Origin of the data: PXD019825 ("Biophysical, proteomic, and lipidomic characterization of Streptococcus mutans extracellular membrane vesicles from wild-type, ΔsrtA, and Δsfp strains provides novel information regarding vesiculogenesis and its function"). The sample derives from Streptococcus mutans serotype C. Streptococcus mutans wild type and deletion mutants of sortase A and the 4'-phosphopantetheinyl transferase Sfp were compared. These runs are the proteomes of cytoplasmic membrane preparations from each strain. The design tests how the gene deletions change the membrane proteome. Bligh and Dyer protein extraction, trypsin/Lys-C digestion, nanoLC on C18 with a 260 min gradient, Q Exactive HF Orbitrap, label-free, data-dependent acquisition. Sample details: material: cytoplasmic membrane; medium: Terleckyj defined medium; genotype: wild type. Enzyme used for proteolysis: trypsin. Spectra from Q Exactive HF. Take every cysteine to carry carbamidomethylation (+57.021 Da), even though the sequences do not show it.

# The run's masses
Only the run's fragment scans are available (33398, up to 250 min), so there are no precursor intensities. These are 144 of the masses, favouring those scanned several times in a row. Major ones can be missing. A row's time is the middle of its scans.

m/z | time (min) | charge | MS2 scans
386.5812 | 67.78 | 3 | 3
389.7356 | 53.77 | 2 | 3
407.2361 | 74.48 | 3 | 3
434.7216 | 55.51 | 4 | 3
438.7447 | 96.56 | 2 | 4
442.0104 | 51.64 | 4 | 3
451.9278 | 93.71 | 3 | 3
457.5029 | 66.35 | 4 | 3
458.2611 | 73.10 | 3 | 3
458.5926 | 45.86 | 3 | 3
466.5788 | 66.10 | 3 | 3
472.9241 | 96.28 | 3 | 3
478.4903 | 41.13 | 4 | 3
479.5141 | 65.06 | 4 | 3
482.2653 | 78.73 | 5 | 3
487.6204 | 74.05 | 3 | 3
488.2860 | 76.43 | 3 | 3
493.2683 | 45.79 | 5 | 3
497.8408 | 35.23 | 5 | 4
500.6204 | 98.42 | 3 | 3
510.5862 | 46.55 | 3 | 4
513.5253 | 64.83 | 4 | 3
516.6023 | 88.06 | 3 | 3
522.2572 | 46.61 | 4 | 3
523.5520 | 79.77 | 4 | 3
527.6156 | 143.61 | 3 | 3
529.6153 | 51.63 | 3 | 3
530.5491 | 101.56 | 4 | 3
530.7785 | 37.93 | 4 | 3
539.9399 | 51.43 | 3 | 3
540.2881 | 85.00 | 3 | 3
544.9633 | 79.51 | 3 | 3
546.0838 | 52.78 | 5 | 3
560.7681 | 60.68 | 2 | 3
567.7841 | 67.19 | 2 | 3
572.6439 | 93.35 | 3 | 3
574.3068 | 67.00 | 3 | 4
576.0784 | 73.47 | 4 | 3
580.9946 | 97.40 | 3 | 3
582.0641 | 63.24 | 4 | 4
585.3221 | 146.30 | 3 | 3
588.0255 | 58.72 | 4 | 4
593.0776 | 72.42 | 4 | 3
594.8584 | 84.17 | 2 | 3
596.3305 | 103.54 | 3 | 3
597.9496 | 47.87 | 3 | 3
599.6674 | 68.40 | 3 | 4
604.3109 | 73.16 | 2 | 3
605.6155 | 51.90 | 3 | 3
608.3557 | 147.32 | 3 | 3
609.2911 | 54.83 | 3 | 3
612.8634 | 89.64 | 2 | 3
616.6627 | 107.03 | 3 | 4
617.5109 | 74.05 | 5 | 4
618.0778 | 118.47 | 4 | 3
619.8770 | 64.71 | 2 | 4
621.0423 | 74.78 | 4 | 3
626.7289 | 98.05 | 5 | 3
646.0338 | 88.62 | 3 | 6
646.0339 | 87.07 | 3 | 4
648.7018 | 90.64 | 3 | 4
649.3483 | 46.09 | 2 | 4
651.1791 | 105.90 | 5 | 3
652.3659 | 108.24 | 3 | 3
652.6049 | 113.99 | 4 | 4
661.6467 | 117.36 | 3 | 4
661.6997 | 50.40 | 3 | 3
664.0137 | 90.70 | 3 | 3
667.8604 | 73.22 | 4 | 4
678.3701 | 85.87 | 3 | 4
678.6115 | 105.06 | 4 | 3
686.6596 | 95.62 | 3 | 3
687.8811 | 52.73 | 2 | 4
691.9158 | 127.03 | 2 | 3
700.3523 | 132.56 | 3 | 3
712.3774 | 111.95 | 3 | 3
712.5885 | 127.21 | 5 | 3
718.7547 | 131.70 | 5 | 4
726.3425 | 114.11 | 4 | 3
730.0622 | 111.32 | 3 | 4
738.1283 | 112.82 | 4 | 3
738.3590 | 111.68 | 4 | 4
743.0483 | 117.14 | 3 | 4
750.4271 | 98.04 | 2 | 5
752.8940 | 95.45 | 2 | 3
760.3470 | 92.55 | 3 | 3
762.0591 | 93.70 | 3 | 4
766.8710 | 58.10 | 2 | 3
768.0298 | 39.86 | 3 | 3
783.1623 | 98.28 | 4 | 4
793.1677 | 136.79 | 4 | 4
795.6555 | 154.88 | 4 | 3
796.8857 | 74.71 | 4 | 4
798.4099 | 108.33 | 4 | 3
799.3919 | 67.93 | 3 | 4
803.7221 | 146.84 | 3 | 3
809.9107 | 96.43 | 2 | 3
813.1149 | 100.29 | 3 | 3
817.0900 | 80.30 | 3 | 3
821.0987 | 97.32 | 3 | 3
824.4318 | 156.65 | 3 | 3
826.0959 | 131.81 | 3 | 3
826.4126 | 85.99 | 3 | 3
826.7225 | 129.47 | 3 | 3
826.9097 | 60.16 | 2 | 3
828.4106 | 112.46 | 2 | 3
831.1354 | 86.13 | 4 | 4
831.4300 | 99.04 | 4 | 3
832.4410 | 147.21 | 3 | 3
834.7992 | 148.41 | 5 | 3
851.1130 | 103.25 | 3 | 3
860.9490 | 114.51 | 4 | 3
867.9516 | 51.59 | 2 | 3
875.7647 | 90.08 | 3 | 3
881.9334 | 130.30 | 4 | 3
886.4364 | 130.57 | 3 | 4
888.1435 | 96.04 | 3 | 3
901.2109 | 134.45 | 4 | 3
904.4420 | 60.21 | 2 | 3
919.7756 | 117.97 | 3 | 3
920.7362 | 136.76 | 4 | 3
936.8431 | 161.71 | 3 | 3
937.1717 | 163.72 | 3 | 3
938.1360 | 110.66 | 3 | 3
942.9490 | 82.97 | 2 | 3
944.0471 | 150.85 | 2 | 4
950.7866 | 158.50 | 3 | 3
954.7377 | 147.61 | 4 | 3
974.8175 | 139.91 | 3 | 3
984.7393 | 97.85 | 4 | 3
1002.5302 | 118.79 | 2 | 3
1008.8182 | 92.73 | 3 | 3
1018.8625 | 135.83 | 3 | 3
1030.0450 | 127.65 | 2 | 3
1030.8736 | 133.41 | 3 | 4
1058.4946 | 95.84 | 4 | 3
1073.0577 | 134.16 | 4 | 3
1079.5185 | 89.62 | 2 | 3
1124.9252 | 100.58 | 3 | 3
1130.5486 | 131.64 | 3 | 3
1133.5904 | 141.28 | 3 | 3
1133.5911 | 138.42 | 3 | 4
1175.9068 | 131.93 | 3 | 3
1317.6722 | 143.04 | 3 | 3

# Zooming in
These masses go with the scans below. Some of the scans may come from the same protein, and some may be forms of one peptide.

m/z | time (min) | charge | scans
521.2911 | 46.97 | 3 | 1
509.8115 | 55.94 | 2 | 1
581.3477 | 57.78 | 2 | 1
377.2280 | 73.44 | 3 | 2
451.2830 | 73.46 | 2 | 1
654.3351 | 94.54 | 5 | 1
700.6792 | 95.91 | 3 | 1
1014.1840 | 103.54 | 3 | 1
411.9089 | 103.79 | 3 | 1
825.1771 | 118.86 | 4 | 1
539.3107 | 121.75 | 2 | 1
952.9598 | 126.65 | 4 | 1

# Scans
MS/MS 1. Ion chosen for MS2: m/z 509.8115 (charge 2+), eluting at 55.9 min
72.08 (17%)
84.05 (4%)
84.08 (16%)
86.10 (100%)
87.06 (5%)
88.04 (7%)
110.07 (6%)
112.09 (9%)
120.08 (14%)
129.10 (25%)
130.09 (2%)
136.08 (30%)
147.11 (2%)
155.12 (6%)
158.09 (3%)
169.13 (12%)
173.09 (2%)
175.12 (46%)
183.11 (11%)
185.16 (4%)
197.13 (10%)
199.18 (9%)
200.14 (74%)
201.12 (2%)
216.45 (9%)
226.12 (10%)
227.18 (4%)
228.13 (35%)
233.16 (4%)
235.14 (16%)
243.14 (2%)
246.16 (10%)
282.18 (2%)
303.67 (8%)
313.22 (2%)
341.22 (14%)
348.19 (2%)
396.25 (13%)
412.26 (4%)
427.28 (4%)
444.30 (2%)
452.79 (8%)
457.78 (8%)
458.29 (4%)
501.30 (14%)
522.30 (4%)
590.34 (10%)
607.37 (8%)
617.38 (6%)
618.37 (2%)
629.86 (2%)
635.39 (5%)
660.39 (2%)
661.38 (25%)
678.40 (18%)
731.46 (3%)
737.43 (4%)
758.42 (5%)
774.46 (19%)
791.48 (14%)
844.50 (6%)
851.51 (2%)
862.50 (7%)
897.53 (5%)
Assignment: NLLAYLRR
Certainty: 0.99
Lower-ranked matches: n/a
From: Small ribosomal subunit protein uS15 (rpsO, Q8DWB3)
Ion assignments: 86.10: immonium L/I | 200.14: a2 | 175.12: y1 | 228.13: b2 | 136.08: immonium Y | 661.38: y5-NH3 | 774.46: y6-NH3 | 678.40: y5 | 341.22: b3 | 501.30: parent-NH3^2 | 791.48: y6 | 396.25: y6^2 | 590.34: y4-NH3 | 199.18: int LL-CO | 112.09: immonium R-NH3 | 452.79: y7^2 | 607.37: y4 | 844.50: b7 | 87.06: a1 | 412.26: b4 | 227.18: int LL | 427.28: y3-NH3 | 158.09: y1-NH3 | 444.30: y3 | 313.22: a3 | 348.19: int LAY

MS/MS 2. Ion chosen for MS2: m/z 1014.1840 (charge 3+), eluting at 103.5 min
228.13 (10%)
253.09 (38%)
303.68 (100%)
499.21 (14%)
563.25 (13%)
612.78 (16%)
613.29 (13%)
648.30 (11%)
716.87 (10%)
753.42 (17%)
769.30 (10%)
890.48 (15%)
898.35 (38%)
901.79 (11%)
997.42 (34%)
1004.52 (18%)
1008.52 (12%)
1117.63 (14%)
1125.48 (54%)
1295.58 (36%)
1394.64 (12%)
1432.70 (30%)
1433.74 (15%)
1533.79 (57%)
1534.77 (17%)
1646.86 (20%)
Assignment: HDGDTGSVEVQVAVLTWEINHLNEHIK
Certainty: 0.90
Lower-ranked matches: n/a
From: Small ribosomal subunit protein uS15 (rpsO, Q8DWB3)
Ion assignments: 1533.79: y12 | 1125.48: b11 | 898.35: b9 | 253.09: b2 | 1295.58: b13 | 997.42: b10 | 1646.86: y13 | 1004.52: y8 | 753.42: y6 | 612.78: b12^2 | 890.48: y7 | 1117.63: y9 | 499.21: b10^2 | 563.25: b11^2 | 1394.64: b14 | 648.30: b13^2 | 769.30: b8 | 716.87: y11^2 | 228.13: int VQ

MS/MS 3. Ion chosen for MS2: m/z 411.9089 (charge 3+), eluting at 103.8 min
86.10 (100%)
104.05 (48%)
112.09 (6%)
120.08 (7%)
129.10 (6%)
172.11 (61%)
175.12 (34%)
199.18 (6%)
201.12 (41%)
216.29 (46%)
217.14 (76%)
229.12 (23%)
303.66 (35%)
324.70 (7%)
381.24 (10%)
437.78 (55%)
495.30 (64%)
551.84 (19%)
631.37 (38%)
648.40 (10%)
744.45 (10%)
Assignment: MIDLLGFLRR
Certainty: 0.99
Lower-ranked matches: n/a
From: Acetyltransferase (IGS65_007985, A0AAX1K1P1)
Ion assignments: 86.10: immonium L/I | 217.14: a2 | 495.30: y8^2 | 437.78: y7^2 | 104.05: immonium M | 201.12: int ID-CO | 631.37: y5-NH3 | 175.12: y1 | 229.12: int ID | 551.84: y9^2 | 381.24: y6^2 | 744.45: y6-NH3 | 648.40: y5 | 120.08: immonium F | 324.70: y5^2 | 112.09: immonium R-NH3

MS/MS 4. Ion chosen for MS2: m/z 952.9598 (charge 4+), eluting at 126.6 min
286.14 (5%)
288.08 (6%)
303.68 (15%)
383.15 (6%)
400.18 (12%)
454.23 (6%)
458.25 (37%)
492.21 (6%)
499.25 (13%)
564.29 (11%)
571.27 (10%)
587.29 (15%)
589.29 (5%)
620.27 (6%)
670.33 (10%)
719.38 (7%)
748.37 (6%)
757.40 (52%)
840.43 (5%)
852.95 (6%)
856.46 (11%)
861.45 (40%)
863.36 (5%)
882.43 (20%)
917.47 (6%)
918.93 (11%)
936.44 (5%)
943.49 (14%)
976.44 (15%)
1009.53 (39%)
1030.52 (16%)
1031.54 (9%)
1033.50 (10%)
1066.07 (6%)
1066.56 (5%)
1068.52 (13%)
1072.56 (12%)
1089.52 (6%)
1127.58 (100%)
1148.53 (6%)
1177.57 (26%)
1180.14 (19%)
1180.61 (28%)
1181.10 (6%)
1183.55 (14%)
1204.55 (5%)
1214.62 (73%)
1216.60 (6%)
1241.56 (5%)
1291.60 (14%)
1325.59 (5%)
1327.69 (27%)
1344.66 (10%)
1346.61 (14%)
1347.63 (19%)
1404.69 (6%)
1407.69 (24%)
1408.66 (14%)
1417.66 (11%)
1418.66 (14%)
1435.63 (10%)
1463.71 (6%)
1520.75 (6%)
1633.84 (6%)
Assignment: VYNDQKIPKEDMDFILDCAWLSPSSVGLEPWR
Certainty: 0.90
Lower-ranked matches: n/a
From: NAD(P)H-dependent oxidoreductase (IGS65_000725, A0AAX1K3V7)
Ion assignments: 1127.58: y10 | 1214.62: y11 | 757.40: y6 | 861.45: b7 | 458.25: y3 | 1327.69: y12 | 1030.52: y9 | 587.29: y4 | 943.49: y8 | 856.46: y7 | 1417.66: y24-NH3^2 | 918.93: b15^2 | 564.29: y10^2 | 1148.53: b19^2 | 620.27: b5 | 492.21: b4 | 748.37: b6 | 1241.56: b20^2

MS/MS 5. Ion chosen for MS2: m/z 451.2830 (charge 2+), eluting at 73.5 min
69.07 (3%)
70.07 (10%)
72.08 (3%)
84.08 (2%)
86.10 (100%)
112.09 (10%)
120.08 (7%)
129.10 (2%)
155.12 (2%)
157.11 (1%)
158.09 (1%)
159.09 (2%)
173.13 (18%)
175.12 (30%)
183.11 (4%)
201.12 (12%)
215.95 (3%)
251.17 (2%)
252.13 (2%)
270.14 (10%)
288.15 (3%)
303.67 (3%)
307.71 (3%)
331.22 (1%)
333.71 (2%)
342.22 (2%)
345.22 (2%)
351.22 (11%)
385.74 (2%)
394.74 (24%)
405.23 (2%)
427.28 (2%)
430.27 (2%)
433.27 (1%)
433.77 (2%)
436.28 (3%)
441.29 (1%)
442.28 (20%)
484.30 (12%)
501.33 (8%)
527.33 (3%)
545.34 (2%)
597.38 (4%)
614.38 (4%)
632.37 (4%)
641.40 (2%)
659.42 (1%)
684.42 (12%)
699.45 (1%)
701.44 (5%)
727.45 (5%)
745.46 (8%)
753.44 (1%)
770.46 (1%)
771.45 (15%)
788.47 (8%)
Assignment: ISSLGLRR
Certainty: 0.99
Lower-ranked matches: n/a
From: Small ribosomal subunit protein uS15 (rpsO, Q8DWB3)
Ion assignments: 86.10: immonium L/I | 175.12: y1 | 394.74: y7^2 | 442.28: parent-H2O^2 | 173.13: a2 | 771.45: y7-NH3 | 684.42: y6-NH3 | 201.12: b2 | 484.30: y4-NH3 | 351.22: y6^2 | 270.14: b3-H2O | 112.09: immonium R-NH3 | 788.47: y7 | 501.33: y4 | 701.44: y6 | 727.45: b7 | 597.38: y5-NH3 | 183.11: b2-H2O | 307.71: y5^2 | 288.15: b3 | 385.74: y7-H2O^2 | 427.28: y3-NH3 | 342.22: y6-H2O^2 | 251.17: y4^2 | 699.45: a7 | 157.11: y1-H2O | 158.09: y1-NH3 | 770.46: y7-H2O | 331.22: y2

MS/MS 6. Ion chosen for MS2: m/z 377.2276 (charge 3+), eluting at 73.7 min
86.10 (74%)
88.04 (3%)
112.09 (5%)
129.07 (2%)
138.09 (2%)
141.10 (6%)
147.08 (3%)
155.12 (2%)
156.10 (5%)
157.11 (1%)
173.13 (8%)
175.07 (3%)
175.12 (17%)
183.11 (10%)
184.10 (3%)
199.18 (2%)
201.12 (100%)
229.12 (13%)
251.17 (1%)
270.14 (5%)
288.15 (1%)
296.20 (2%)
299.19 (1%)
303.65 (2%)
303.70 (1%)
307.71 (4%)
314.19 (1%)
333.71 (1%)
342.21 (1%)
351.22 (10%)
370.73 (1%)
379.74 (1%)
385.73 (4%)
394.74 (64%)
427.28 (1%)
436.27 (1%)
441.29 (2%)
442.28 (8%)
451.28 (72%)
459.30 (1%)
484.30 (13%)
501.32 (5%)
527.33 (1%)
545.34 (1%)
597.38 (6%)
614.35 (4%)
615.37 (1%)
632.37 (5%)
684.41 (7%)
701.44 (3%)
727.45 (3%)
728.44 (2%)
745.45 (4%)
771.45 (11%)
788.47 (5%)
Relative to scan 5, this peptide measures about 228.11 Da heavier. The peaks in common include that scan's y1, y4, y4^2, y5^2, y6, y6^2, y7 and y7^2.
Assignment: DLISSLGLRR
Certainty: 0.99
Lower-ranked matches: n/a
From: Small ribosomal subunit protein uS15 (rpsO, Q8DWB3)
Ion assignments: 201.12: a2 | 86.10: immonium L/I | 451.28: y8^2 | 394.74: y7^2 | 175.12: y1 | 229.12: b2 | 484.30: y4-NH3 | 771.45: y7-NH3 | 351.22: y6^2 | 442.28: y8-H2O^2 | 684.41: y6-NH3 | 597.38: y5-NH3 | 112.09: immonium R-NH3 | 501.32: y4 | 270.14: int ISS-H2O | 788.47: y7 | 385.73: y7-H2O^2 | 307.71: y5^2 | 147.08: int SS-CO | 175.07: int SS | 88.04: a1 | 701.44: y6 | 251.17: y4^2 | 427.28: y3-NH3 | 299.19: y5-NH3^2 | 342.21: y6-H2O^2 | 157.11: y1-H2O | 314.19: y2-NH3 | 288.15: int ISS

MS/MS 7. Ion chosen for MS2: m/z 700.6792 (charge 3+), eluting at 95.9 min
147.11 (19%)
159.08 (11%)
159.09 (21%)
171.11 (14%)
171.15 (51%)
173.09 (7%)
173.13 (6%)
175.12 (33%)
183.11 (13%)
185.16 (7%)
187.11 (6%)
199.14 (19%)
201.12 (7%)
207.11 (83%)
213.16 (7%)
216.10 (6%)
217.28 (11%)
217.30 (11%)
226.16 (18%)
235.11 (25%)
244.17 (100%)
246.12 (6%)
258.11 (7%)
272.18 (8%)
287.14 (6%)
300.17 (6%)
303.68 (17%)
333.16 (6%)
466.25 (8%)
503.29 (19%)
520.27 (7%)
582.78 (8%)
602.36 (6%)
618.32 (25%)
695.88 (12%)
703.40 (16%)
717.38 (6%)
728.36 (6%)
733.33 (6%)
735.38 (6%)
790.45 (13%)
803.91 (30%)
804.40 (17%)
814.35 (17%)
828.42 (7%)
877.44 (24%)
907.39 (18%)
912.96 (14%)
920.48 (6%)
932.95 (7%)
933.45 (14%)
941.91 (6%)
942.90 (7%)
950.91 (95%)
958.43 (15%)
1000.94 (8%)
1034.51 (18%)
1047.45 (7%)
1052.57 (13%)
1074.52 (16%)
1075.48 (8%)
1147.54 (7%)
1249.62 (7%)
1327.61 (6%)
Assignment: SSTAFSELLPEAQVDAAVSR, carrying a sodium ion in place of a proton (+21.982 Da) at an undetermined site
Certainty: 0.40
Lower-ranked matches: YADGSYFDKYVTGQFIPK selected as M+1 0.30
From: Acetyltransferase (IGS65_007985, A0AAX1K1P1), if the peptide is right
Ion assignments (first sequence): 175.12: y1 | 803.91: y15^2 | 618.32: y6 | 877.44: y16^2 | 503.29: y5 | 912.96: y17^2 | 695.88: y13^2 | 582.78: y11^2 | 258.11: b3-H2O | 828.42: y8-NH3 | 1147.54: y11-NH3 | 717.38: y7

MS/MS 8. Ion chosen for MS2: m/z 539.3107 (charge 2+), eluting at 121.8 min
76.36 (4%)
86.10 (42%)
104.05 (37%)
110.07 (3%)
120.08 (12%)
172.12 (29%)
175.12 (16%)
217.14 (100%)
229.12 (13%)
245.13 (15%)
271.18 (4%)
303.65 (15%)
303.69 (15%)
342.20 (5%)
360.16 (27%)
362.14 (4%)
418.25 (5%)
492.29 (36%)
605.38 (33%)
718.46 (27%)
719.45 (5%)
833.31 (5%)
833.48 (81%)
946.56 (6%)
Assignment: MIDLLGFLR
Certainty: 0.99
Lower-ranked matches: n/a
From: Acetyltransferase (IGS65_007985, A0AAX1K1P1)
Ion assignments: 217.14: a2 | 833.48: y7 | 86.10: immonium L/I | 104.05: immonium M | 492.29: y4 | 605.38: y5 | 360.16: b3 | 718.46: y6 | 175.12: y1 | 245.13: b2 | 229.12: int ID | 120.08: immonium F | 946.56: y8 | 342.20: int IDL | 418.25: y3-NH3 | 271.18: y2-NH3

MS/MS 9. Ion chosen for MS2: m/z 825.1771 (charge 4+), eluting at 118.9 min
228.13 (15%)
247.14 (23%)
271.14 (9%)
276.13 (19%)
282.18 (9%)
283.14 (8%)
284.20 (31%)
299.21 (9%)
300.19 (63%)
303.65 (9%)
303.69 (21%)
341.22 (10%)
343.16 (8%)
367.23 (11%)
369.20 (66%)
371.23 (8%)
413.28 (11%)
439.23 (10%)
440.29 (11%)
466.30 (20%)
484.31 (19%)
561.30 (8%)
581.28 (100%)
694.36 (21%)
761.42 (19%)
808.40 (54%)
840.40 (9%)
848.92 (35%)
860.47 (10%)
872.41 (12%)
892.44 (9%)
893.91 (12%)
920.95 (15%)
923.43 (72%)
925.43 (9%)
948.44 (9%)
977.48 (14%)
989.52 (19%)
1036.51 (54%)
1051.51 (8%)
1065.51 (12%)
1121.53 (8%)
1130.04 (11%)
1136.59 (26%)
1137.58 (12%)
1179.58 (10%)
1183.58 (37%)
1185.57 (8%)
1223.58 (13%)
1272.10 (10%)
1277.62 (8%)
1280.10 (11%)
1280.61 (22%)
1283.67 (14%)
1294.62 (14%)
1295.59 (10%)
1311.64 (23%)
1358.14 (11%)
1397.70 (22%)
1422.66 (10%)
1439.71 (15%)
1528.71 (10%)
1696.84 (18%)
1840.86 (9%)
Assignment: TVVLAVGVNSVEGYKDNIQQFIDNLPDGHR
Certainty: 0.99
Lower-ranked matches: n/a
From: Acetyltransferase (IGS65_007985, A0AAX1K1P1)
Ion assignments: 581.28: y5 | 923.43: y8 | 369.20: y3 | 300.19: b3 | 1036.51: y9 | 808.40: y7 | 1183.58: y10 | 284.20: int VLA | 1311.64: y11 | 694.36: y6 | 466.30: b5-H2O | 276.13: int QF | 484.31: b5 | 228.13: int NI | 1439.71: y12 | 1294.62: y11-NH3 | 1065.51: y18^2 | 1130.04: y19^2 | 1280.10: y22^2 | 1358.14: y24^2 | 413.28: b4 | 341.22: int LAVG | 1422.66: y12-NH3 | 1179.58: y20^2 | 282.18: b3-H2O | 271.14: int GVN | 1121.53: y19-NH3^2 | 343.16: int DNI

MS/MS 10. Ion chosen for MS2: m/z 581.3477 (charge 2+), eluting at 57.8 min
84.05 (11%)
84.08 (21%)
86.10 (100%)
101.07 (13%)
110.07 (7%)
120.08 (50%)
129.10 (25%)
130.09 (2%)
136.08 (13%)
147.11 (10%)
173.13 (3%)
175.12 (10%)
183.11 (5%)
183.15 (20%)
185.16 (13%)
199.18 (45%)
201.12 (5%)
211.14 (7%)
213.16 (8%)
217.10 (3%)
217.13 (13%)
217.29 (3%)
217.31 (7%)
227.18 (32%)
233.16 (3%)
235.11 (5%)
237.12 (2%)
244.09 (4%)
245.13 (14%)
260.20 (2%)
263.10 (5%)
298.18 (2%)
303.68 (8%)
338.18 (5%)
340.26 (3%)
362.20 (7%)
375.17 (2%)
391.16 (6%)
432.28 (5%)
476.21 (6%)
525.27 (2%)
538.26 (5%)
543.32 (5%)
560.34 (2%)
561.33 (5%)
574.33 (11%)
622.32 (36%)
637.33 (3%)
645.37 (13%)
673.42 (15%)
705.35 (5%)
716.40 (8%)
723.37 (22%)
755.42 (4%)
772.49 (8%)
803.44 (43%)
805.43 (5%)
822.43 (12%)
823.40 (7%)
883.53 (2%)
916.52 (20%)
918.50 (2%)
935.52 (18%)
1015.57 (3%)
Assignment: LIIVTPYNTK
Certainty: 0.99
Lower-ranked matches: n/a
From: Acetyltransferase (IGS65_007985, A0AAX1K1P1)
Ion assignments: 86.10: immonium L/I | 199.18: a2 | 622.32: y5 | 227.18: b2 | 129.10: y1-H2O | 723.37: y6 | 84.08: immonium K-NH3 | 935.52: y8 | 136.08: immonium Y | 185.16: int IV-CO | 822.43: y7 | 147.11: y1 | 213.16: int IV | 362.20: y3 | 476.21: int TPYN | 705.35: y6-H2O | 183.11: int VT-H2O | 201.12: int VT | 1015.57: b9 | 340.26: b3 | 173.13: int VT-CO | 298.18: int VTP | 130.09: y1-NH3 | 918.50: y8-NH3 | 375.17: int PYN | 525.27: y4
Probably mixed in: FDQVLQTALK [z=2] - 260.20: y2 | 263.10: b2 | 391.16: b3 | 432.28: y4 | 560.34: y5 | 673.42: y6 | 772.49: y7

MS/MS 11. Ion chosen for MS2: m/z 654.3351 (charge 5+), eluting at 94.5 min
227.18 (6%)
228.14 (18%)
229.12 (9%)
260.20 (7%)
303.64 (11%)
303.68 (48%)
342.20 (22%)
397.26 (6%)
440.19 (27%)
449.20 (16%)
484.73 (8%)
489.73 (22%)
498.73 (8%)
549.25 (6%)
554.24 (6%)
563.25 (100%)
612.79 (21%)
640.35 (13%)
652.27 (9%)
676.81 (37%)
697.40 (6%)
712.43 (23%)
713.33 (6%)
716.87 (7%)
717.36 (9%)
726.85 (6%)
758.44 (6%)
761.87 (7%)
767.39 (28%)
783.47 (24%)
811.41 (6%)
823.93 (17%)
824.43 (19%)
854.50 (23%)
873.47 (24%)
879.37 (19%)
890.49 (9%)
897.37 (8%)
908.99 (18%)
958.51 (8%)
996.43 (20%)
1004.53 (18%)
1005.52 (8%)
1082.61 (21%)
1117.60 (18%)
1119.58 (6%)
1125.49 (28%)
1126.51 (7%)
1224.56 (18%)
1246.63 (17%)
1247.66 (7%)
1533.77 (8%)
Relative to scan 2, the neutral mass is about 227.11 Da heavier. Shared peaks include that scan's y7, y8, y11^2 and y12. Moved by the same mass, divided by the ion's charge: that scan's b9 to 1125.49 (b11 here), b10 to 1224.56 (b12 here), b11^2 to 676.81 (b13^2 here), b13^2 to 761.87 (b15^2 here).
Assignment: ARHDGDTGSVEVQVAVLTWEINHLNEHIK
Certainty: 0.99
Lower-ranked matches: n/a
From: Small ribosomal subunit protein uS15 (rpsO, Q8DWB3)
Ion assignments: 563.25: b11^2 | 676.81: b13^2 | 767.39: y12^2 | 1125.49: b11 | 440.19: b9-H2O^2 | 873.47: y14^2 | 489.73: b10-H2O^2 | 612.79: b12^2 | 996.43: b10 | 824.43: y13^2 iso1 | 879.37: b9-H2O | 1117.60: y9 | 1004.53: y8 | 908.99: y15^2 | 228.14: int VQ | 1224.56: b12 | 1246.63: y10 | 823.93: y13^2 | 449.20: b9^2 | 640.35: y5 | 229.12: int VE | 652.27: b6 | 890.49: y7 | 897.37: b9 | 1533.77: y12 | 498.73: b10^2 | 958.51: y16^2 | 260.20: y2 | 716.87: y11^2 | 761.87: b15^2 | 554.24: b11-H2O^2 | 397.26: y3 | 811.41: b16^2

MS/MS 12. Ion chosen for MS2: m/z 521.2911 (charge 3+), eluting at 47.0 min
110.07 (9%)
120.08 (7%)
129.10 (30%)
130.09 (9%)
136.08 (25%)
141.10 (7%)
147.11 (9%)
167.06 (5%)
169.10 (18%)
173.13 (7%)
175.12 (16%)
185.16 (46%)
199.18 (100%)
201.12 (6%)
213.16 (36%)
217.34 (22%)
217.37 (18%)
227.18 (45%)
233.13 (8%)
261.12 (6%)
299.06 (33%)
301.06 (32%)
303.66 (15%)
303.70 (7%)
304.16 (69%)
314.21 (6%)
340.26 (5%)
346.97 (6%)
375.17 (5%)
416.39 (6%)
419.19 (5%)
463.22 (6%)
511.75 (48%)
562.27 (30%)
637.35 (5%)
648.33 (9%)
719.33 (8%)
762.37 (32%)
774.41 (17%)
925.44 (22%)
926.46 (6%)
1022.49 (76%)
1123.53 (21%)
Against scan 10, this peptide measures about 400.17 Da heavier. The peaks in common include that scan's b2 and b3. Shifted by that mass: that scan's y3 to 762.37 (y6 here), y4 to 925.44 (y7 here), y5 to 1022.49 (y8 here), y6 to 1123.53 (y9 here).
Assignment: LIIVTPYNTKDER
Certainty: 0.99
Lower-ranked matches: n/a
From: Acetyltransferase (IGS65_007985, A0AAX1K1P1)
Ion assignments: 199.18: a2 | 1022.49: y8 | 304.16: y2 | 511.75: y8^2 | 185.16: int IV-CO | 227.18: b2 | 213.16: int IV | 762.37: y6 | 562.27: y9^2 | 136.08: immonium Y | 925.44: y7 | 1123.53: y9 | 175.12: y1 | 648.33: y5 | 233.13: int PY-CO | 719.33: int PYNTKD | 173.13: int VT-CO | 463.22: y7^2 | 261.12: int PY | 314.21: int IVT | 201.12: int VT | 419.19: y3 | 340.26: b3 | 375.17: int PYN

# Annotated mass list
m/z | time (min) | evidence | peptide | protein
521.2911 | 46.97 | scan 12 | LIIVTPYNTKDER | Acetyltransferase (A0AAX1K1P1)
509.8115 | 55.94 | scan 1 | NLLAYLRR | rpsO
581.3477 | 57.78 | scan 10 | LIIVTPYNTK | Acetyltransferase (A0AAX1K1P1)
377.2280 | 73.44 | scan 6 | DLISSLGLRR | rpsO
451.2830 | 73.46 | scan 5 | ISSLGLRR | rpsO
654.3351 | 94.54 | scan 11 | ARHDGDTGSVEVQVAVLTWEINHLNEHIK | rpsO
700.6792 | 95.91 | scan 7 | SSTAFSELLPEAQVDAAVSR, carrying a sodium ion in place of a proton (+21.982 Da) at an undetermined site (only a guess) | Acetyltransferase (A0AAX1K1P1), if the peptide is right
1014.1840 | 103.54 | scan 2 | HDGDTGSVEVQVAVLTWEINHLNEHIK | rpsO
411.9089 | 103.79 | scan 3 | MIDLLGFLRR | Acetyltransferase (A0AAX1K1P1)
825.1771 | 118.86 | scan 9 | TVVLAVGVNSVEGYKDNIQQFIDNLPDGHR | Acetyltransferase (A0AAX1K1P1)
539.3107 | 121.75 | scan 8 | MIDLLGFLR | Acetyltransferase (A0AAX1K1P1)
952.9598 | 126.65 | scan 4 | VYNDQKIPKEDMDFILDCAWLSPSSVGLEPWR | NAD(P)H-dependent oxidoreductase (A0AAX1K3V7)

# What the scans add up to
- Scans 1, 2, 5, 6 and 11: 5 peptides of Small ribosomal subunit protein uS15 (rpsO, Q8DWB3). These scans cover residues 16-44, 65-72 and 80-89 of its 89 residues.
- Scans 3, 8, 9, 10 and 12: 5 peptides of Acetyltransferase (IGS65_007985, A0AAX1K1P1). These scans cover residues 58-67 and 479-521 of its 596 residues. Scan 7 may belong here too.